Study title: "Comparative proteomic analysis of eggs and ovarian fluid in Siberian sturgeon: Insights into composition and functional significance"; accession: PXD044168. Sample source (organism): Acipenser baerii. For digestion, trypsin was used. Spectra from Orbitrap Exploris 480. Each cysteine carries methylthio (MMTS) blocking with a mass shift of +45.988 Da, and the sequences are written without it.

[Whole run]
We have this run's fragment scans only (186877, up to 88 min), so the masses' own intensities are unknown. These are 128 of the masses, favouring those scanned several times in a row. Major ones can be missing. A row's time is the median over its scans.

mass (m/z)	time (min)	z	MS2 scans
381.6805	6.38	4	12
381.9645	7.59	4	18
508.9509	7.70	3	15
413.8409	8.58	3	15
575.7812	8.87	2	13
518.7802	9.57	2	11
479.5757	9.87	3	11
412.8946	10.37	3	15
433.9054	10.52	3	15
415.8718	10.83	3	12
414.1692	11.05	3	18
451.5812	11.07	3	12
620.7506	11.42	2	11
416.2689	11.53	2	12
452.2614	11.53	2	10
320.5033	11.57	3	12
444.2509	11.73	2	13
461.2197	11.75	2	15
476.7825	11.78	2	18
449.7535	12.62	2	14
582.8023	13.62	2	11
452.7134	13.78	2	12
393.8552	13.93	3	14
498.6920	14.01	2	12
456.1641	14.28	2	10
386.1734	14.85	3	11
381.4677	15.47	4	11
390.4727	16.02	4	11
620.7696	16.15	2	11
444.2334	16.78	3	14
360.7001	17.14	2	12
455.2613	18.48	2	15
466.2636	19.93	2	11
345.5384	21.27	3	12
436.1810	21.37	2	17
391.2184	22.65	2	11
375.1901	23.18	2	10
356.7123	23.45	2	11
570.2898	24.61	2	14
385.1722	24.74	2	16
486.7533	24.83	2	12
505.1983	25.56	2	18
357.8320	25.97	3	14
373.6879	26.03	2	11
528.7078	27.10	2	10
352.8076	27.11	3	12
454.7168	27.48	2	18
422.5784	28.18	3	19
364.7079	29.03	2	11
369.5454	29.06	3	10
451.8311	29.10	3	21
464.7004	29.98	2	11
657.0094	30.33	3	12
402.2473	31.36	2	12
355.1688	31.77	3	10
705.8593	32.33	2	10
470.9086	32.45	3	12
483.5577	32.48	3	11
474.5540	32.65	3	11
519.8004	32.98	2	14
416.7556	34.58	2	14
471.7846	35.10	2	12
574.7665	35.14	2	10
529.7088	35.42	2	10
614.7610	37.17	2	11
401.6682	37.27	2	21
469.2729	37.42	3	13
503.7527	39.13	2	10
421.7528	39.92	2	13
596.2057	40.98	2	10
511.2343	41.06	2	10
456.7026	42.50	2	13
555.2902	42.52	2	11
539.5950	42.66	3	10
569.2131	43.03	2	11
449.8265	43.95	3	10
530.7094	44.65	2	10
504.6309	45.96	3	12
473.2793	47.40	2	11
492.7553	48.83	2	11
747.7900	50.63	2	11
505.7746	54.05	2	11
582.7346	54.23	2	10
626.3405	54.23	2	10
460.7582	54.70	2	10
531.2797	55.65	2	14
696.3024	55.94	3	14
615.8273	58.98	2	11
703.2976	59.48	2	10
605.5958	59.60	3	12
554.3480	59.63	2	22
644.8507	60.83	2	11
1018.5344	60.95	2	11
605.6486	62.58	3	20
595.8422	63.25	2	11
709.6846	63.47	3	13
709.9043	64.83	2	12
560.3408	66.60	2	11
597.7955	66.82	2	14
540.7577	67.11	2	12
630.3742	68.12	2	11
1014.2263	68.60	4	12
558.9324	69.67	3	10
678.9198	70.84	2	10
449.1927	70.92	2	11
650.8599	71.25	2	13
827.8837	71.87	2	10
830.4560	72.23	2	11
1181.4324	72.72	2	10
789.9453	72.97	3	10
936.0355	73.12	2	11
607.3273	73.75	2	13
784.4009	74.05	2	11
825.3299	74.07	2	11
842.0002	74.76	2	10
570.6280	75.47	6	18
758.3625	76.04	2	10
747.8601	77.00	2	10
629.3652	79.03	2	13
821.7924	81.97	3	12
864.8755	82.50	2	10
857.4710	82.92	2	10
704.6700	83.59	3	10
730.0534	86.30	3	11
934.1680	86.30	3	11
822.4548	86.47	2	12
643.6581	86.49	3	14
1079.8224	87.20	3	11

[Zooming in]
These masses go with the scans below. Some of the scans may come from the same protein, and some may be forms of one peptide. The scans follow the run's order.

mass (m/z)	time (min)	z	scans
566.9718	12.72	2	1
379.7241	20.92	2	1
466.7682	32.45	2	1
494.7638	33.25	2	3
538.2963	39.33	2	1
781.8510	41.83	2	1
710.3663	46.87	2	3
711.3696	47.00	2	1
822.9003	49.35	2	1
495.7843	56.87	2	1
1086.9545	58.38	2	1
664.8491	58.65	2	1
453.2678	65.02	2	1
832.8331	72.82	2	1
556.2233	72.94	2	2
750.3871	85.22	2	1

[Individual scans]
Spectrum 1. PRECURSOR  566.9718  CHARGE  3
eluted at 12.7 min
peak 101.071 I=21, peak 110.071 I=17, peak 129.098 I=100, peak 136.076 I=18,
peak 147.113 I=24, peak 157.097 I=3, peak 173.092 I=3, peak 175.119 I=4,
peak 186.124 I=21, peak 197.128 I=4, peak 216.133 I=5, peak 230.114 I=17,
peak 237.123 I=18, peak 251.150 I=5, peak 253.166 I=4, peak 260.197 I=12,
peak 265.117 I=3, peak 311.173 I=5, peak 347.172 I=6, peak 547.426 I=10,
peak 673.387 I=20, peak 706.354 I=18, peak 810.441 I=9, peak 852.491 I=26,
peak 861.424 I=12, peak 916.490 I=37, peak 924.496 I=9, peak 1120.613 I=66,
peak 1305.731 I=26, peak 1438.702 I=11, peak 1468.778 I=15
Ions assigned: [(147.113, "y1"), (260.197, "y2"), (673.387, "y6"), (810.441, "y7"), (924.496, "y8"), (1120.613, "y10"), (1305.731, "y12"), (1468.778, "y13"), (230.114, "b3"), (1438.702, "b14"), (101.071, "a2"), (173.092, "int. AT"), (186.124, "int. GK"), (197.128, "int. PV"), (237.123, "int. TY-CO"), (265.117, "int. TY"), (311.173, "int. PVN"), (110.071, "imm H"), (136.076, "imm Y")]
Hits:
- GATYGKPVNHGINEIK as its M+1 isotope - high, 99%
From: Ribosomal protein L15 (EOD39_0903, A0A444UJS8, Acipenser ruthenus)

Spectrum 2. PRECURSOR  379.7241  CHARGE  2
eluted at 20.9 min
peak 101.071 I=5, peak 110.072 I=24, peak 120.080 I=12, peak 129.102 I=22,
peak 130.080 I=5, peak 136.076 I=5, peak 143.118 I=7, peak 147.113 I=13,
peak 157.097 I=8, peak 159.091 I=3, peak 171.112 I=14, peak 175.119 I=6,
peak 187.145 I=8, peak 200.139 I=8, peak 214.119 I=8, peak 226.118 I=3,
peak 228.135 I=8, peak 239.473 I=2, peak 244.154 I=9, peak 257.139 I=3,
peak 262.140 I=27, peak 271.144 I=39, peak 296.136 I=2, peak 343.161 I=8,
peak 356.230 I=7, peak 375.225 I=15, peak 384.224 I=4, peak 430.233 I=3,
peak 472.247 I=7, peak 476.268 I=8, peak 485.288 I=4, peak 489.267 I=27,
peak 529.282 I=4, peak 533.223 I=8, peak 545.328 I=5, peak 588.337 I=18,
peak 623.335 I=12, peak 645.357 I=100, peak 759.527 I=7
Ions assigned: [(147.113, "y1"), (262.140, "y2"), (375.225, "y3"), (489.267, "y4"), (588.337, "y5"), (645.357, "y6"), (171.112, "b2"), (384.224, "b4"), (129.102, "y1-H2O"), (143.118, "a2"), (356.230, "a4"), (157.097, "int. GV"), (200.139, "int. NI-CO"), (214.119, "int. VN"), (228.135, "int. NI"), (343.161, "int. NID")]
Hits:
- LGVNIDK - high, 99%
From: NADH dehydrogenase [ubiquinone] iron-sulfur protein 5 (NDUFS5, A0AAD8FTC2, Acipenser oxyrinchus)

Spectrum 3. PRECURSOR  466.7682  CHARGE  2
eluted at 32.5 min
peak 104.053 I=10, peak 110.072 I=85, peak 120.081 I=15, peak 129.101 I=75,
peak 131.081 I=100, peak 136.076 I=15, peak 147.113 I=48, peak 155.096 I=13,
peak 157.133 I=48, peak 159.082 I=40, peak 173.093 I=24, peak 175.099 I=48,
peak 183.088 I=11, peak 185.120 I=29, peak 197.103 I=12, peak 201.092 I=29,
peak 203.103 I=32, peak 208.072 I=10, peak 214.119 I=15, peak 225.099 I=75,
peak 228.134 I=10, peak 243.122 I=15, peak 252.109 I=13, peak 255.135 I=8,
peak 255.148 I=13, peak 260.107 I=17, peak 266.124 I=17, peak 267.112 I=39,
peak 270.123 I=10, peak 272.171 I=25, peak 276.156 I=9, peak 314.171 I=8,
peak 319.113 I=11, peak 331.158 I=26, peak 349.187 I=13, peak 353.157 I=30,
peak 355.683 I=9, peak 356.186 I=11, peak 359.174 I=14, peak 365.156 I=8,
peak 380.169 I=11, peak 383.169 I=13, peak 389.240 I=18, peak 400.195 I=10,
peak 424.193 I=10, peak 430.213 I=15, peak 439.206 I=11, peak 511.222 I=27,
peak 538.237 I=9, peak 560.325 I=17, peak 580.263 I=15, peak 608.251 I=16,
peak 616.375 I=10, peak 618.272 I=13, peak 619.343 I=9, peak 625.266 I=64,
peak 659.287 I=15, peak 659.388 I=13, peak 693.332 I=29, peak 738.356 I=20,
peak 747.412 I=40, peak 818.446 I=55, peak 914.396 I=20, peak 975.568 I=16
Ions assigned: [(147.113, "y1"), (276.156, "y2"), (389.240, "y3"), (616.375, "y5"), (747.412, "y6"), (818.446, "y7"), (129.101, "y1-H2O"), (157.133, "a2"), (104.053, "imm M")]
Hits:
- IAMQVLEK as its M+1 isotope - fairly high, 90%
From: Complex I assembly factor ACAD9, mitochondrial (EOD39_19015, A0A444UZ83, Acipenser ruthenus)

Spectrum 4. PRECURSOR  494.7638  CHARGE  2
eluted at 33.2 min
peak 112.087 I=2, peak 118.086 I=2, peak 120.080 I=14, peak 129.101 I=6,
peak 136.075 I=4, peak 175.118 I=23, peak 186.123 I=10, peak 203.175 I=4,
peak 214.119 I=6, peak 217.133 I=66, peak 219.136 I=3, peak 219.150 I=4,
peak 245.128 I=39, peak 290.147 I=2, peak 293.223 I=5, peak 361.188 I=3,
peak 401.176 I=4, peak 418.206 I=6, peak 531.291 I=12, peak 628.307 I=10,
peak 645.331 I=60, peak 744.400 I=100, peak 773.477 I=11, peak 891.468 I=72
Ions assigned: [(175.118, "y1"), (290.147, "y2"), (418.206, "y3"), (531.291, "y4"), (645.331, "y5"), (744.400, "y6"), (891.468, "y7"), (245.128, "b2"), (401.176, "y3-NH3"), (628.307, "y5-NH3"), (217.133, "a2"), (186.123, "int. VN-CO"), (214.119, "int. VN"), (361.188, "int. FVN"), (112.087, "imm R-NH3"), (120.080, "imm F")]
Hits:
- PFVNLQDR - high, 99%
From: NADH dehydrogenase [ubiquinone] iron-sulfur protein 5 (NDUFS5, A0AAD8FTC2, Acipenser oxyrinchus)

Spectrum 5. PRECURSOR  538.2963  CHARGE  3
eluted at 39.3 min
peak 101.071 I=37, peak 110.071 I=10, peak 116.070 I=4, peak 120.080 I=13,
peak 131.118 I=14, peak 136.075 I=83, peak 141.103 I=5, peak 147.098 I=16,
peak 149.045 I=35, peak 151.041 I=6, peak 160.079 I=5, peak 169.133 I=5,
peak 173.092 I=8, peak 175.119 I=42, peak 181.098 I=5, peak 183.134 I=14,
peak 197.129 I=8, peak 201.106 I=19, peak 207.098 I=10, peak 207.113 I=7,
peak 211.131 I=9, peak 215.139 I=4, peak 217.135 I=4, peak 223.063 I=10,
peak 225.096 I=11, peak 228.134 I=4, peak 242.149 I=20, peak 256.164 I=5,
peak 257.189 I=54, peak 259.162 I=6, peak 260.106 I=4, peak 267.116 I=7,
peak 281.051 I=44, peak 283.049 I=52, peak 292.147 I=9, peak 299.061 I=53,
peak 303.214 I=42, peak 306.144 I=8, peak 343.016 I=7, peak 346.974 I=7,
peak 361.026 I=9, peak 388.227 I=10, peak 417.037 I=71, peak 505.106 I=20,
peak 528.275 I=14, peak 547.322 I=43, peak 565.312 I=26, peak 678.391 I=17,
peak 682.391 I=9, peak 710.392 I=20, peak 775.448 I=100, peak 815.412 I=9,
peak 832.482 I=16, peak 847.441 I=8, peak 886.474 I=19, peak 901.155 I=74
Ions assigned: [(175.119, "y1"), (303.214, "y2"), (565.312, "y4"), (678.391, "y5"), (775.448, "y6"), (388.227, "y6++"), (547.322, "b5"), (710.392, "b6"), (886.474, "y7-NH3"), (682.391, "a6"), (256.164, "int. AAL"), (306.144, "int. YAA"), (101.071, "imm Q"), (120.080, "imm F"), (136.075, "imm Y")]
Hits:
- KYAALYQPLFDKR - medium, 80%
From: Nucleosome assembly protein 1-like 1-A isoform X2 (nap1l1-a, A0AAD8DHS2, Acipenser oxyrinchus), if the peptide is right

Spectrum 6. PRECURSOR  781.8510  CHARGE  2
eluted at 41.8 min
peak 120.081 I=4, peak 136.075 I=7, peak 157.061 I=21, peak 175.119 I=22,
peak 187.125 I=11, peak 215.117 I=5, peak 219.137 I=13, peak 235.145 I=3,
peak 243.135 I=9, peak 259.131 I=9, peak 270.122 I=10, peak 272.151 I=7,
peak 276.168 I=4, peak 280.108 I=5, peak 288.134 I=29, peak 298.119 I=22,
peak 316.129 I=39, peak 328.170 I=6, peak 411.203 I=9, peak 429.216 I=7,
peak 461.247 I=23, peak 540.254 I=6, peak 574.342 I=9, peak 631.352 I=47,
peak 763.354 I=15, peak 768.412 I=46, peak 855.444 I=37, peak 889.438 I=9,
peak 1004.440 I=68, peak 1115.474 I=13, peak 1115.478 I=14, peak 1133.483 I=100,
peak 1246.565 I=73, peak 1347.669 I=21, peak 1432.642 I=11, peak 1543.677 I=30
Ions assigned: [(175.119, "y1"), (276.168, "y2"), (461.247, "y4"), (631.352, "y6"), (768.412, "y7"), (855.444, "y8"), (1004.440, "y9"), (1133.483, "y10"), (1246.565, "y11"), (1432.642, "y12"), (316.129, "b2"), (429.216, "b3"), (1115.474, "y10-H2O"), (298.119, "b2-H2O"), (411.203, "b3-H2O"), (288.134, "a2"), (243.135, "int. IE")]
Hits:
- EWIECSHGIGQTR as its M+1 isotope - high, 99%
From: NADH dehydrogenase [ubiquinone] iron-sulfur protein 5 (NDUFS5, A0AAD8FTC2, Acipenser oxyrinchus)

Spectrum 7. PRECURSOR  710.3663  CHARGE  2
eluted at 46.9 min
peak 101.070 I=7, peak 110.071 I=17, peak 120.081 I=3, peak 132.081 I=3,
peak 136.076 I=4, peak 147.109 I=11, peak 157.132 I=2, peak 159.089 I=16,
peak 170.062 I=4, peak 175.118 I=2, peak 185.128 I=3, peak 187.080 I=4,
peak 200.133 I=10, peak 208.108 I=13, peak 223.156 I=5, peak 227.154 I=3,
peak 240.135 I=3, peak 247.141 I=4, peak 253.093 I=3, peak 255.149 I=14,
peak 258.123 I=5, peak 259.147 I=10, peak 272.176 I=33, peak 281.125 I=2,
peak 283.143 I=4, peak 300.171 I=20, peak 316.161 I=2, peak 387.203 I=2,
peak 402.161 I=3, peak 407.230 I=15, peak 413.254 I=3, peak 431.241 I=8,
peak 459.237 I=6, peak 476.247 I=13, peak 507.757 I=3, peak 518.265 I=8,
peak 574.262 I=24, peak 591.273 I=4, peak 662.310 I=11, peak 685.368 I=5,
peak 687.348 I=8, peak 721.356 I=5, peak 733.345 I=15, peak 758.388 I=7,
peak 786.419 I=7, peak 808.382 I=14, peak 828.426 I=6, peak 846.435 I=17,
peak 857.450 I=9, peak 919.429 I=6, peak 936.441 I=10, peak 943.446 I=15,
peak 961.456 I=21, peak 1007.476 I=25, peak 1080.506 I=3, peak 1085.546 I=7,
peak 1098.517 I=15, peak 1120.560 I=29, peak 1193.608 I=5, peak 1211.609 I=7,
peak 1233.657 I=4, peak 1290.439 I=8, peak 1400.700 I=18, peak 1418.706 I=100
Ions assigned: [(407.230, "y3"), (721.356, "y6"), (808.382, "y7"), (936.441, "y8"), (1007.476, "y9"), (1120.560, "y10"), (1233.657, "y11"), (300.171, "b2"), (413.254, "b3"), (518.265, "y4-NH3"), (919.429, "y8-NH3"), (272.176, "a2"), (402.161, "int. QSGE"), (101.070, "imm Q"), (136.076, "imm Y"), (159.089, "imm W")]
Hits:
- WLLAQSGEQPYK - high, 99%
From: NADH dehydrogenase [ubiquinone] iron-sulfur protein 5 (NDUFS5, A0AAD8FTC2, Acipenser oxyrinchus)

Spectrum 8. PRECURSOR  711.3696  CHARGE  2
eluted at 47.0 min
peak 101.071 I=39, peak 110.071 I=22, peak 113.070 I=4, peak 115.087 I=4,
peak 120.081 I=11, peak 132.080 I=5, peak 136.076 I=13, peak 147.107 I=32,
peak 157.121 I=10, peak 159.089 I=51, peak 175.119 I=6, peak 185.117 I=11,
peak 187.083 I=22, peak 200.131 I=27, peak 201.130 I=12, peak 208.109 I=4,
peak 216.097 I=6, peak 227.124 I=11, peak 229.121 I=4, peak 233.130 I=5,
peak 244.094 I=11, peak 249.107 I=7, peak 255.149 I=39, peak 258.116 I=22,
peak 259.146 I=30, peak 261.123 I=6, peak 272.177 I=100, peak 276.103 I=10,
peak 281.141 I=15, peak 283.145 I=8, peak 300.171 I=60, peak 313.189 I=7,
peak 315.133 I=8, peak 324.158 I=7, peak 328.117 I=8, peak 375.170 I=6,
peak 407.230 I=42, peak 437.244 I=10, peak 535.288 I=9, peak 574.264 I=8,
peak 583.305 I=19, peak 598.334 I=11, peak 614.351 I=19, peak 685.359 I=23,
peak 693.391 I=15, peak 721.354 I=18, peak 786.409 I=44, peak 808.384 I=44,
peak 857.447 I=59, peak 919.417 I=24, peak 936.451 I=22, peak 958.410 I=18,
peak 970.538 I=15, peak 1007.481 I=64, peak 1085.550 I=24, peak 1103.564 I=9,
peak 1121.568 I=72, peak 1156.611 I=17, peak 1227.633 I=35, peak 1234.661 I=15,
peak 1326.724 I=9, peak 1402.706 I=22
Ions assigned: [(407.230, "y3"), (535.288, "y4"), (721.354, "y6"), (808.384, "y7"), (936.451, "y8"), (1007.481, "y9"), (300.171, "b2"), (919.417, "y8-NH3"), (272.177, "a2"), (313.189, "int. LAQ"), (315.133, "int. GEQ"), (101.071, "imm Q"), (136.076, "imm Y")]
Hits:
- WLLAQSGEQPYK as its M+2 isotope - high, 99%
From: NADH dehydrogenase [ubiquinone] iron-sulfur protein 5 (NDUFS5, A0AAD8FTC2, Acipenser oxyrinchus)

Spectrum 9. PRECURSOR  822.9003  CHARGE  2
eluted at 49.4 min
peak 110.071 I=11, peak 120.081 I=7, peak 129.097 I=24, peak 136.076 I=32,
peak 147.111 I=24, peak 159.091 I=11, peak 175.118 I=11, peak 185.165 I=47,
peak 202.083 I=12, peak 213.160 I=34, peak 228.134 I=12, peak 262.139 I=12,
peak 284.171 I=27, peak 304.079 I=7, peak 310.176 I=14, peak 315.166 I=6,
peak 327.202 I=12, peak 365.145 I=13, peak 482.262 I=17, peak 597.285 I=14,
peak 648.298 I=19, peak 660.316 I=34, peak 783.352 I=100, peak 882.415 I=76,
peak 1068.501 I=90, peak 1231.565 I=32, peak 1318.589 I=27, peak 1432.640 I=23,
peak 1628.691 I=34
Ions assigned: [(147.111, "y1"), (310.176, "y2"), (482.262, "y4"), (597.285, "y5"), (783.352, "y7"), (882.415, "y8"), (1068.501, "y9"), (1231.565, "y10"), (1318.589, "y11"), (1432.640, "y12"), (213.160, "b2"), (327.202, "b3"), (185.165, "a2"), (202.083, "int. NS"), (228.134, "int. LN"), (315.166, "int. LNS"), (365.145, "int. NSY"), (136.076, "imm Y"), (159.091, "imm W")]
Hits:
- VLNSYWVGEDATYK - high, 99%
From: Ribosomal protein L15 (EOD39_0903, A0A444UJS8, Acipenser ruthenus)

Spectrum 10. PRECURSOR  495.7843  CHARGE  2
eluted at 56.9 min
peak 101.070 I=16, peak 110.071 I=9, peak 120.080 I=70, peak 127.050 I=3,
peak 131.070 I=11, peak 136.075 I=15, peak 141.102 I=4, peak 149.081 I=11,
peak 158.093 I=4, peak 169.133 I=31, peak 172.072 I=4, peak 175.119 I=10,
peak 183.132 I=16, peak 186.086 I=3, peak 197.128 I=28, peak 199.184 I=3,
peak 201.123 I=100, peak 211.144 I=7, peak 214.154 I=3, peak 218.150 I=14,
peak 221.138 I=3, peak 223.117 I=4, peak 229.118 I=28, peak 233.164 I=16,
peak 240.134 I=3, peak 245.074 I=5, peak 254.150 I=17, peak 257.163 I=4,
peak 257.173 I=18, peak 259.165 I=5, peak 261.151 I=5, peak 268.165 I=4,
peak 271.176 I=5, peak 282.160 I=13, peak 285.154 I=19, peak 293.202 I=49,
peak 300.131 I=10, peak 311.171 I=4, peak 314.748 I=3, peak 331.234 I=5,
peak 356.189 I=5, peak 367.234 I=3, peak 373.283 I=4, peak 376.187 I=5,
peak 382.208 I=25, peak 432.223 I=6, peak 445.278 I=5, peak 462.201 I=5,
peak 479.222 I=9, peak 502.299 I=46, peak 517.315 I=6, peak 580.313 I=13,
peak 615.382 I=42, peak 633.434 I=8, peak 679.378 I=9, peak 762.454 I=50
Ions assigned: [(218.150, "y2"), (331.234, "y3"), (445.278, "y4"), (502.299, "y5"), (615.382, "y6"), (762.454, "y7"), (229.118, "b2"), (376.187, "b3"), (201.123, "a2"), (172.072, "int. GN"), (285.154, "int. LGN"), (432.223, "int. FLGN"), (120.080, "imm F")]
Hits:
- DLFLGNIAK - high, 99%
From: Complex I assembly factor ACAD9, mitochondrial (EOD39_19015, A0A444UZ83, Acipenser ruthenus)

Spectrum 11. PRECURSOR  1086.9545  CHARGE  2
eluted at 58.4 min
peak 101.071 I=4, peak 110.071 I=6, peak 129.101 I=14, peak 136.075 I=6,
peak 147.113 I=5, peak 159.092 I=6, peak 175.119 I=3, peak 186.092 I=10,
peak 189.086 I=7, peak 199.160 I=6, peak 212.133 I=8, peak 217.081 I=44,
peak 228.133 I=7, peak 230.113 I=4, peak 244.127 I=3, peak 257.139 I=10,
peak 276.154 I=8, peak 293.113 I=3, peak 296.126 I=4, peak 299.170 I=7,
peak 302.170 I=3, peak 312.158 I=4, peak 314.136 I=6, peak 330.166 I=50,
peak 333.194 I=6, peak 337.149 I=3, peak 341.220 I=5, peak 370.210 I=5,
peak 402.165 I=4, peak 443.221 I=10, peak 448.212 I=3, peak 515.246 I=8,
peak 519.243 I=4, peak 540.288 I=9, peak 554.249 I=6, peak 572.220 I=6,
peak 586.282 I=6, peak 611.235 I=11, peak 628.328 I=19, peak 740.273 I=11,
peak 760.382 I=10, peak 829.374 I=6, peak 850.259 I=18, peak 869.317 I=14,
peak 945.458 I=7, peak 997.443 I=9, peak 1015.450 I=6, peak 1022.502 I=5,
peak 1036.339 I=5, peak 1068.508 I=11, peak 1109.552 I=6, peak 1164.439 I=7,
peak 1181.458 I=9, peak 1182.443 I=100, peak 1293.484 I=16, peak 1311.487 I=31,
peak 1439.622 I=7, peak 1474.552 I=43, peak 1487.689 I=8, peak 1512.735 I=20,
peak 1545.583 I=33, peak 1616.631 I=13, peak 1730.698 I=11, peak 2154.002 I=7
Ions assigned: [(147.113, "y1"), (333.194, "y2"), (611.235, "y4"), (740.273, "y5"), (869.317, "y6"), (1182.443, "y9"), (1311.487, "y10"), (1474.552, "y11"), (1545.583, "y12"), (1616.631, "y13"), (217.081, "b2"), (330.166, "b3"), (628.328, "b6"), (129.101, "y1-H2O"), (1164.439, "y9-H2O"), (1293.484, "y10-H2O"), (312.158, "b3-H2O"), (189.086, "a2"), (302.170, "a3"), (228.133, "int. IN"), (293.113, "int. YE"), (296.126, "int. PTD-H2O"), (299.170, "int. INA"), (314.136, "int. PTD"), (341.220, "int. IIN"), (370.210, "int. INAA"), (572.220, "int. PTDEE"), (136.075, "imm Y"), (159.092, "imm W")]
Hits:
- SEIINAAYEPTDEECEWK - high, 99%
From: Nucleosome assembly protein 1-like 1-A isoform X2 (nap1l1-a, A0AAD8DHS2, Acipenser oxyrinchus)

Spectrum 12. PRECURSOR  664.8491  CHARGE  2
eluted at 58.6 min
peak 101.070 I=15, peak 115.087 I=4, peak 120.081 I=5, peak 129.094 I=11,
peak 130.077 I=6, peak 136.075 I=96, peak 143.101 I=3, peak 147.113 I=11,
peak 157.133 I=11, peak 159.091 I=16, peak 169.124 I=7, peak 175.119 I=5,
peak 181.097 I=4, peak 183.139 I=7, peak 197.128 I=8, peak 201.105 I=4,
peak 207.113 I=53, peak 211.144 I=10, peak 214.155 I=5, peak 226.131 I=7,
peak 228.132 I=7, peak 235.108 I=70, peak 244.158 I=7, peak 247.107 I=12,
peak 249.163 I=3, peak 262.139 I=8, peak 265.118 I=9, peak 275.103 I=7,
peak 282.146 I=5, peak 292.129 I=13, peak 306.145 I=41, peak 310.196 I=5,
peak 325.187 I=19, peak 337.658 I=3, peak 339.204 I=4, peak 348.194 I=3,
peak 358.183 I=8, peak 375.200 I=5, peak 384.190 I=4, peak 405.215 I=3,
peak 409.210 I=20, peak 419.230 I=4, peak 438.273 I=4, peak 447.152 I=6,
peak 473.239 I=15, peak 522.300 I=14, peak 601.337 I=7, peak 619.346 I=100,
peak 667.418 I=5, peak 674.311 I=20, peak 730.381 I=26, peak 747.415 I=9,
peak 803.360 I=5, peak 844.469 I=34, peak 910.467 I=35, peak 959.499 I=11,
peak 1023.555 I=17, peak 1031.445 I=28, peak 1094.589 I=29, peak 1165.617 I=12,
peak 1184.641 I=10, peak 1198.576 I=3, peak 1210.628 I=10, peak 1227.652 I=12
Ions assigned: [(147.113, "y1"), (262.139, "y2"), (409.210, "y3"), (619.346, "y5"), (910.467, "y7"), (1023.555, "y8"), (1094.589, "y9"), (1165.617, "y10"), (235.108, "b2"), (306.145, "b3"), (419.230, "b4"), (601.337, "y5-H2O"), (730.381, "y6-NH3"), (207.113, "a2"), (211.144, "int. PL"), (292.129, "int. YQ"), (339.204, "int. QPL"), (348.194, "int. ALY"), (405.215, "int. LYQ"), (473.239, "int. PLFD"), (101.070, "imm Q"), (120.081, "imm F"), (136.075, "imm Y")]
Hits:
- YAALYQPLFDK - high, 99%
From: Nucleosome assembly protein 1-like 1-A isoform X2 (nap1l1-a, A0AAD8DHS2, Acipenser oxyrinchus)

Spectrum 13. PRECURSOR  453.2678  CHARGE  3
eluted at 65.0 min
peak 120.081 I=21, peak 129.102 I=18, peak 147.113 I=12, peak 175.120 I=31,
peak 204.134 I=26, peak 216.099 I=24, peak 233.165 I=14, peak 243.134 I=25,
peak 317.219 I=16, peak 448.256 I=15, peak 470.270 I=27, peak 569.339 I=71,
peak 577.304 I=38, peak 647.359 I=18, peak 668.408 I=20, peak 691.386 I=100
Ions assigned: [(147.113, "y1"), (204.134, "y2"), (317.219, "y3"), (448.256, "y4"), (577.304, "y5"), (470.270, "b5"), (569.339, "b6"), (668.408, "b7"), (129.102, "y1-H2O"), (243.134, "int. LE")]
Hits:
- KGNLGVVLEMLGK - high, 99%
From: Complex I assembly factor ACAD9, mitochondrial (EOD39_19015, A0A444UZ83, Acipenser ruthenus)

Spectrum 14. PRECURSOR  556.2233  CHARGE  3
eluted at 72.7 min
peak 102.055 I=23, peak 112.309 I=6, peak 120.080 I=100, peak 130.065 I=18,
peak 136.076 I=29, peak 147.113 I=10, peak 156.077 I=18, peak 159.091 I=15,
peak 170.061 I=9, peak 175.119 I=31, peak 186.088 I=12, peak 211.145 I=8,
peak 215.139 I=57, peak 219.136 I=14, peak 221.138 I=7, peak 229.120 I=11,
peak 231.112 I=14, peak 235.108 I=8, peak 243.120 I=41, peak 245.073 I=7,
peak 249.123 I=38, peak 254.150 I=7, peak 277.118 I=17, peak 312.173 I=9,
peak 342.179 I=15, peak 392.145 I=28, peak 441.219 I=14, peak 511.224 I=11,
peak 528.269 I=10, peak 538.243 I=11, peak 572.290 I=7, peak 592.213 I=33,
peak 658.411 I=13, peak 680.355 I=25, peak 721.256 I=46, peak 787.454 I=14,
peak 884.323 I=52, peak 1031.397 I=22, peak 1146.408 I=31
Ions assigned: [(175.119, "y1"), (312.173, "y2"), (592.213, "y4"), (721.256, "y5"), (884.323, "y6"), (1031.397, "y7"), (1146.408, "y8"), (215.139, "a2"), (249.123, "int. EF-CO"), (277.118, "int. EF"), (392.145, "int. FED"), (102.055, "imm E"), (120.080, "imm F"), (136.076, "imm Y")]
Hits:
- LEFEDFYECMHR as its M+2 isotope - high, 99%
From: NADH dehydrogenase [ubiquinone] iron-sulfur protein 5 (NDUFS5, A0AAD8FTC2, Acipenser oxyrinchus)

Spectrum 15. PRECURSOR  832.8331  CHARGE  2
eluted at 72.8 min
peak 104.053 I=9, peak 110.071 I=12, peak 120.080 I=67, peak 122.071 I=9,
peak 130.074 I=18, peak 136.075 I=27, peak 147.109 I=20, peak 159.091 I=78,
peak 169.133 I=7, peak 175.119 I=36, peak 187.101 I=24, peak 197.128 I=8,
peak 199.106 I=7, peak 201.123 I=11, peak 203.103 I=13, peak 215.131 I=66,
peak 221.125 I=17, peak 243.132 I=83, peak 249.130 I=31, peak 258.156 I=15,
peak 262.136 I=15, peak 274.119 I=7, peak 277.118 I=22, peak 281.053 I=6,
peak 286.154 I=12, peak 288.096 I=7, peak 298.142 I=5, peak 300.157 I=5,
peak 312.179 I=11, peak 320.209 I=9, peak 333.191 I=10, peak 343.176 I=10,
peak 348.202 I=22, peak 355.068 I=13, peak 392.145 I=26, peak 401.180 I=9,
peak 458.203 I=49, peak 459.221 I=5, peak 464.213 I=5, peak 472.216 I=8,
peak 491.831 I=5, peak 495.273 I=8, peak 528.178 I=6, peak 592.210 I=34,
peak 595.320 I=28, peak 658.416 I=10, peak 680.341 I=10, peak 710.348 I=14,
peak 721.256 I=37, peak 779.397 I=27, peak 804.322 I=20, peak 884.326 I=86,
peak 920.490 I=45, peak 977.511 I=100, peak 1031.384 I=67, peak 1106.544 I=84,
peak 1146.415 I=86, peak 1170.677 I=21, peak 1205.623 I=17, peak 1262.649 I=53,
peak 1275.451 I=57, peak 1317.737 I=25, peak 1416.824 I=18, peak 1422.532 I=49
Ions assigned: [(175.119, "y1"), (312.179, "y2"), (592.210, "y4"), (721.256, "y5"), (884.326, "y6"), (1031.384, "y7"), (1146.415, "y8"), (1275.451, "y9"), (1422.532, "y10"), (243.132, "b2"), (392.145, "int. FED"), (104.053, "imm M"), (110.071, "imm H"), (120.080, "imm F"), (136.075, "imm Y")]
Hits:
- LEFEDFYECMHR - high, 99%
From: NADH dehydrogenase [ubiquinone] iron-sulfur protein 5 (NDUFS5, A0AAD8FTC2, Acipenser oxyrinchus)

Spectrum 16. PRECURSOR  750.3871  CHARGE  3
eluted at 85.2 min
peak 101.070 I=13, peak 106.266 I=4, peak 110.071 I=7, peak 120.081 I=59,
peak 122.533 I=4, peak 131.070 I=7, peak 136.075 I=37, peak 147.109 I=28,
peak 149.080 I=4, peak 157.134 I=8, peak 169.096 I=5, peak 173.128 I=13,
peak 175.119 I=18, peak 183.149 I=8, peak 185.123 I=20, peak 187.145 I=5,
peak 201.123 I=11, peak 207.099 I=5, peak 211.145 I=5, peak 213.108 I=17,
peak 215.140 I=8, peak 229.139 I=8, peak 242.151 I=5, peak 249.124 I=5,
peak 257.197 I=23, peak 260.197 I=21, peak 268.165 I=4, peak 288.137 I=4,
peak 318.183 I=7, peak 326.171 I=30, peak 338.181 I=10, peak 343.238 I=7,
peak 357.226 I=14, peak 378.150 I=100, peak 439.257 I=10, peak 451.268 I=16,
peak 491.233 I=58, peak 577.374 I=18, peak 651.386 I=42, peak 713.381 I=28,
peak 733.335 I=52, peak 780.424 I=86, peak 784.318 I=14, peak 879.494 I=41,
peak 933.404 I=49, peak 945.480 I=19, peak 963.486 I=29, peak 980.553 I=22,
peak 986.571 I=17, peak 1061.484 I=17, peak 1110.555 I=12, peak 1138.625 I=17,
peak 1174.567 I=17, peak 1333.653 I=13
Ions assigned: [(175.119, "y1"), (338.181, "y2"), (451.268, "y3"), (651.386, "y5"), (780.424, "y6"), (879.494, "y7"), (980.553, "y8"), (1138.625, "y10"), (713.381, "b6"), (963.486, "b8"), (1110.555, "b9"), (945.480, "b8-H2O"), (343.238, "a3"), (173.128, "int. TV-CO"), (201.123, "int. TV"), (120.081, "imm F"), (136.075, "imm Y")]
Hits:
- KLEENVYSFGTTVESLLYR as its M+1 isotope - high, 99%
From: Complex I assembly factor ACAD9, mitochondrial (EOD39_19015, A0A444UZ83, Acipenser ruthenus)

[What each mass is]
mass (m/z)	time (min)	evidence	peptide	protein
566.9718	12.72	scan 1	GATYGKPVNHGINEIK as its M+1 isotope	Ribosomal protein L15 (A0A444UJS8)
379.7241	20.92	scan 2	LGVNIDK	NDUFS5
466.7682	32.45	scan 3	IAMQVLEK as its M+1 isotope	Complex I assembly factor ACAD9, mitochondrial (A0A444UZ83)
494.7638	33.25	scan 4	PFVNLQDR	NDUFS5
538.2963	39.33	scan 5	KYAALYQPLFDKR (uncertain)	nap1l1-a, if the peptide is right
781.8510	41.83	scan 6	EWIECSHGIGQTR as its M+1 isotope	NDUFS5
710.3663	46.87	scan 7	WLLAQSGEQPYK	NDUFS5
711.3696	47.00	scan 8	WLLAQSGEQPYK as its M+2 isotope	NDUFS5
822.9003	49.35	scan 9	VLNSYWVGEDATYK	Ribosomal protein L15 (A0A444UJS8)
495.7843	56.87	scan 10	DLFLGNIAK	Complex I assembly factor ACAD9, mitochondrial (A0A444UZ83)
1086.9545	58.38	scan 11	SEIINAAYEPTDEECEWK	nap1l1-a
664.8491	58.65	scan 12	YAALYQPLFDK	nap1l1-a
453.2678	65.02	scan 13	KGNLGVVLEMLGK	Complex I assembly factor ACAD9, mitochondrial (A0A444UZ83)
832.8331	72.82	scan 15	LEFEDFYECMHR	NDUFS5
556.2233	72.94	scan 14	LEFEDFYECMHR as its M+2 isotope	NDUFS5
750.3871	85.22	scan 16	KLEENVYSFGTTVESLLYR as its M+1 isotope	Complex I assembly factor ACAD9, mitochondrial (A0A444UZ83)

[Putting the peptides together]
- Scans 1 and 9: 2 peptides of Ribosomal protein L15 (EOD39_0903, A0A444UJS8, Acipenser ruthenus). These scans cover residues 78-93 and 115-128 of its 204 residues.
- Scans 2, 4, 6, 7, 8, 14 and 15: 5 peptides of NADH dehydrogenase [ubiquinone] iron-sulfur protein 5 (NDUFS5, A0AAD8FTC2, Acipenser oxyrinchus). These scans cover residues 20-46, 57-69 and 76-87 of its 124 residues.
- Scans 3, 10, 13 and 16: 4 peptides of Complex I assembly factor ACAD9, mitochondrial (EOD39_19015, A0A444UZ83, Acipenser ruthenus). These scans cover residues 49-57, 473-485, 516-534 and 712-719 of its 732 residues.
- Scans 11 and 12: 2 peptides of Nucleosome assembly protein 1-like 1-A isoform X2 (nap1l1-a, A0AAD8DHS2, Acipenser oxyrinchus). These scans cover residues 113-123 and 125-142 of its 405 residues. Scan 5 may belong here too.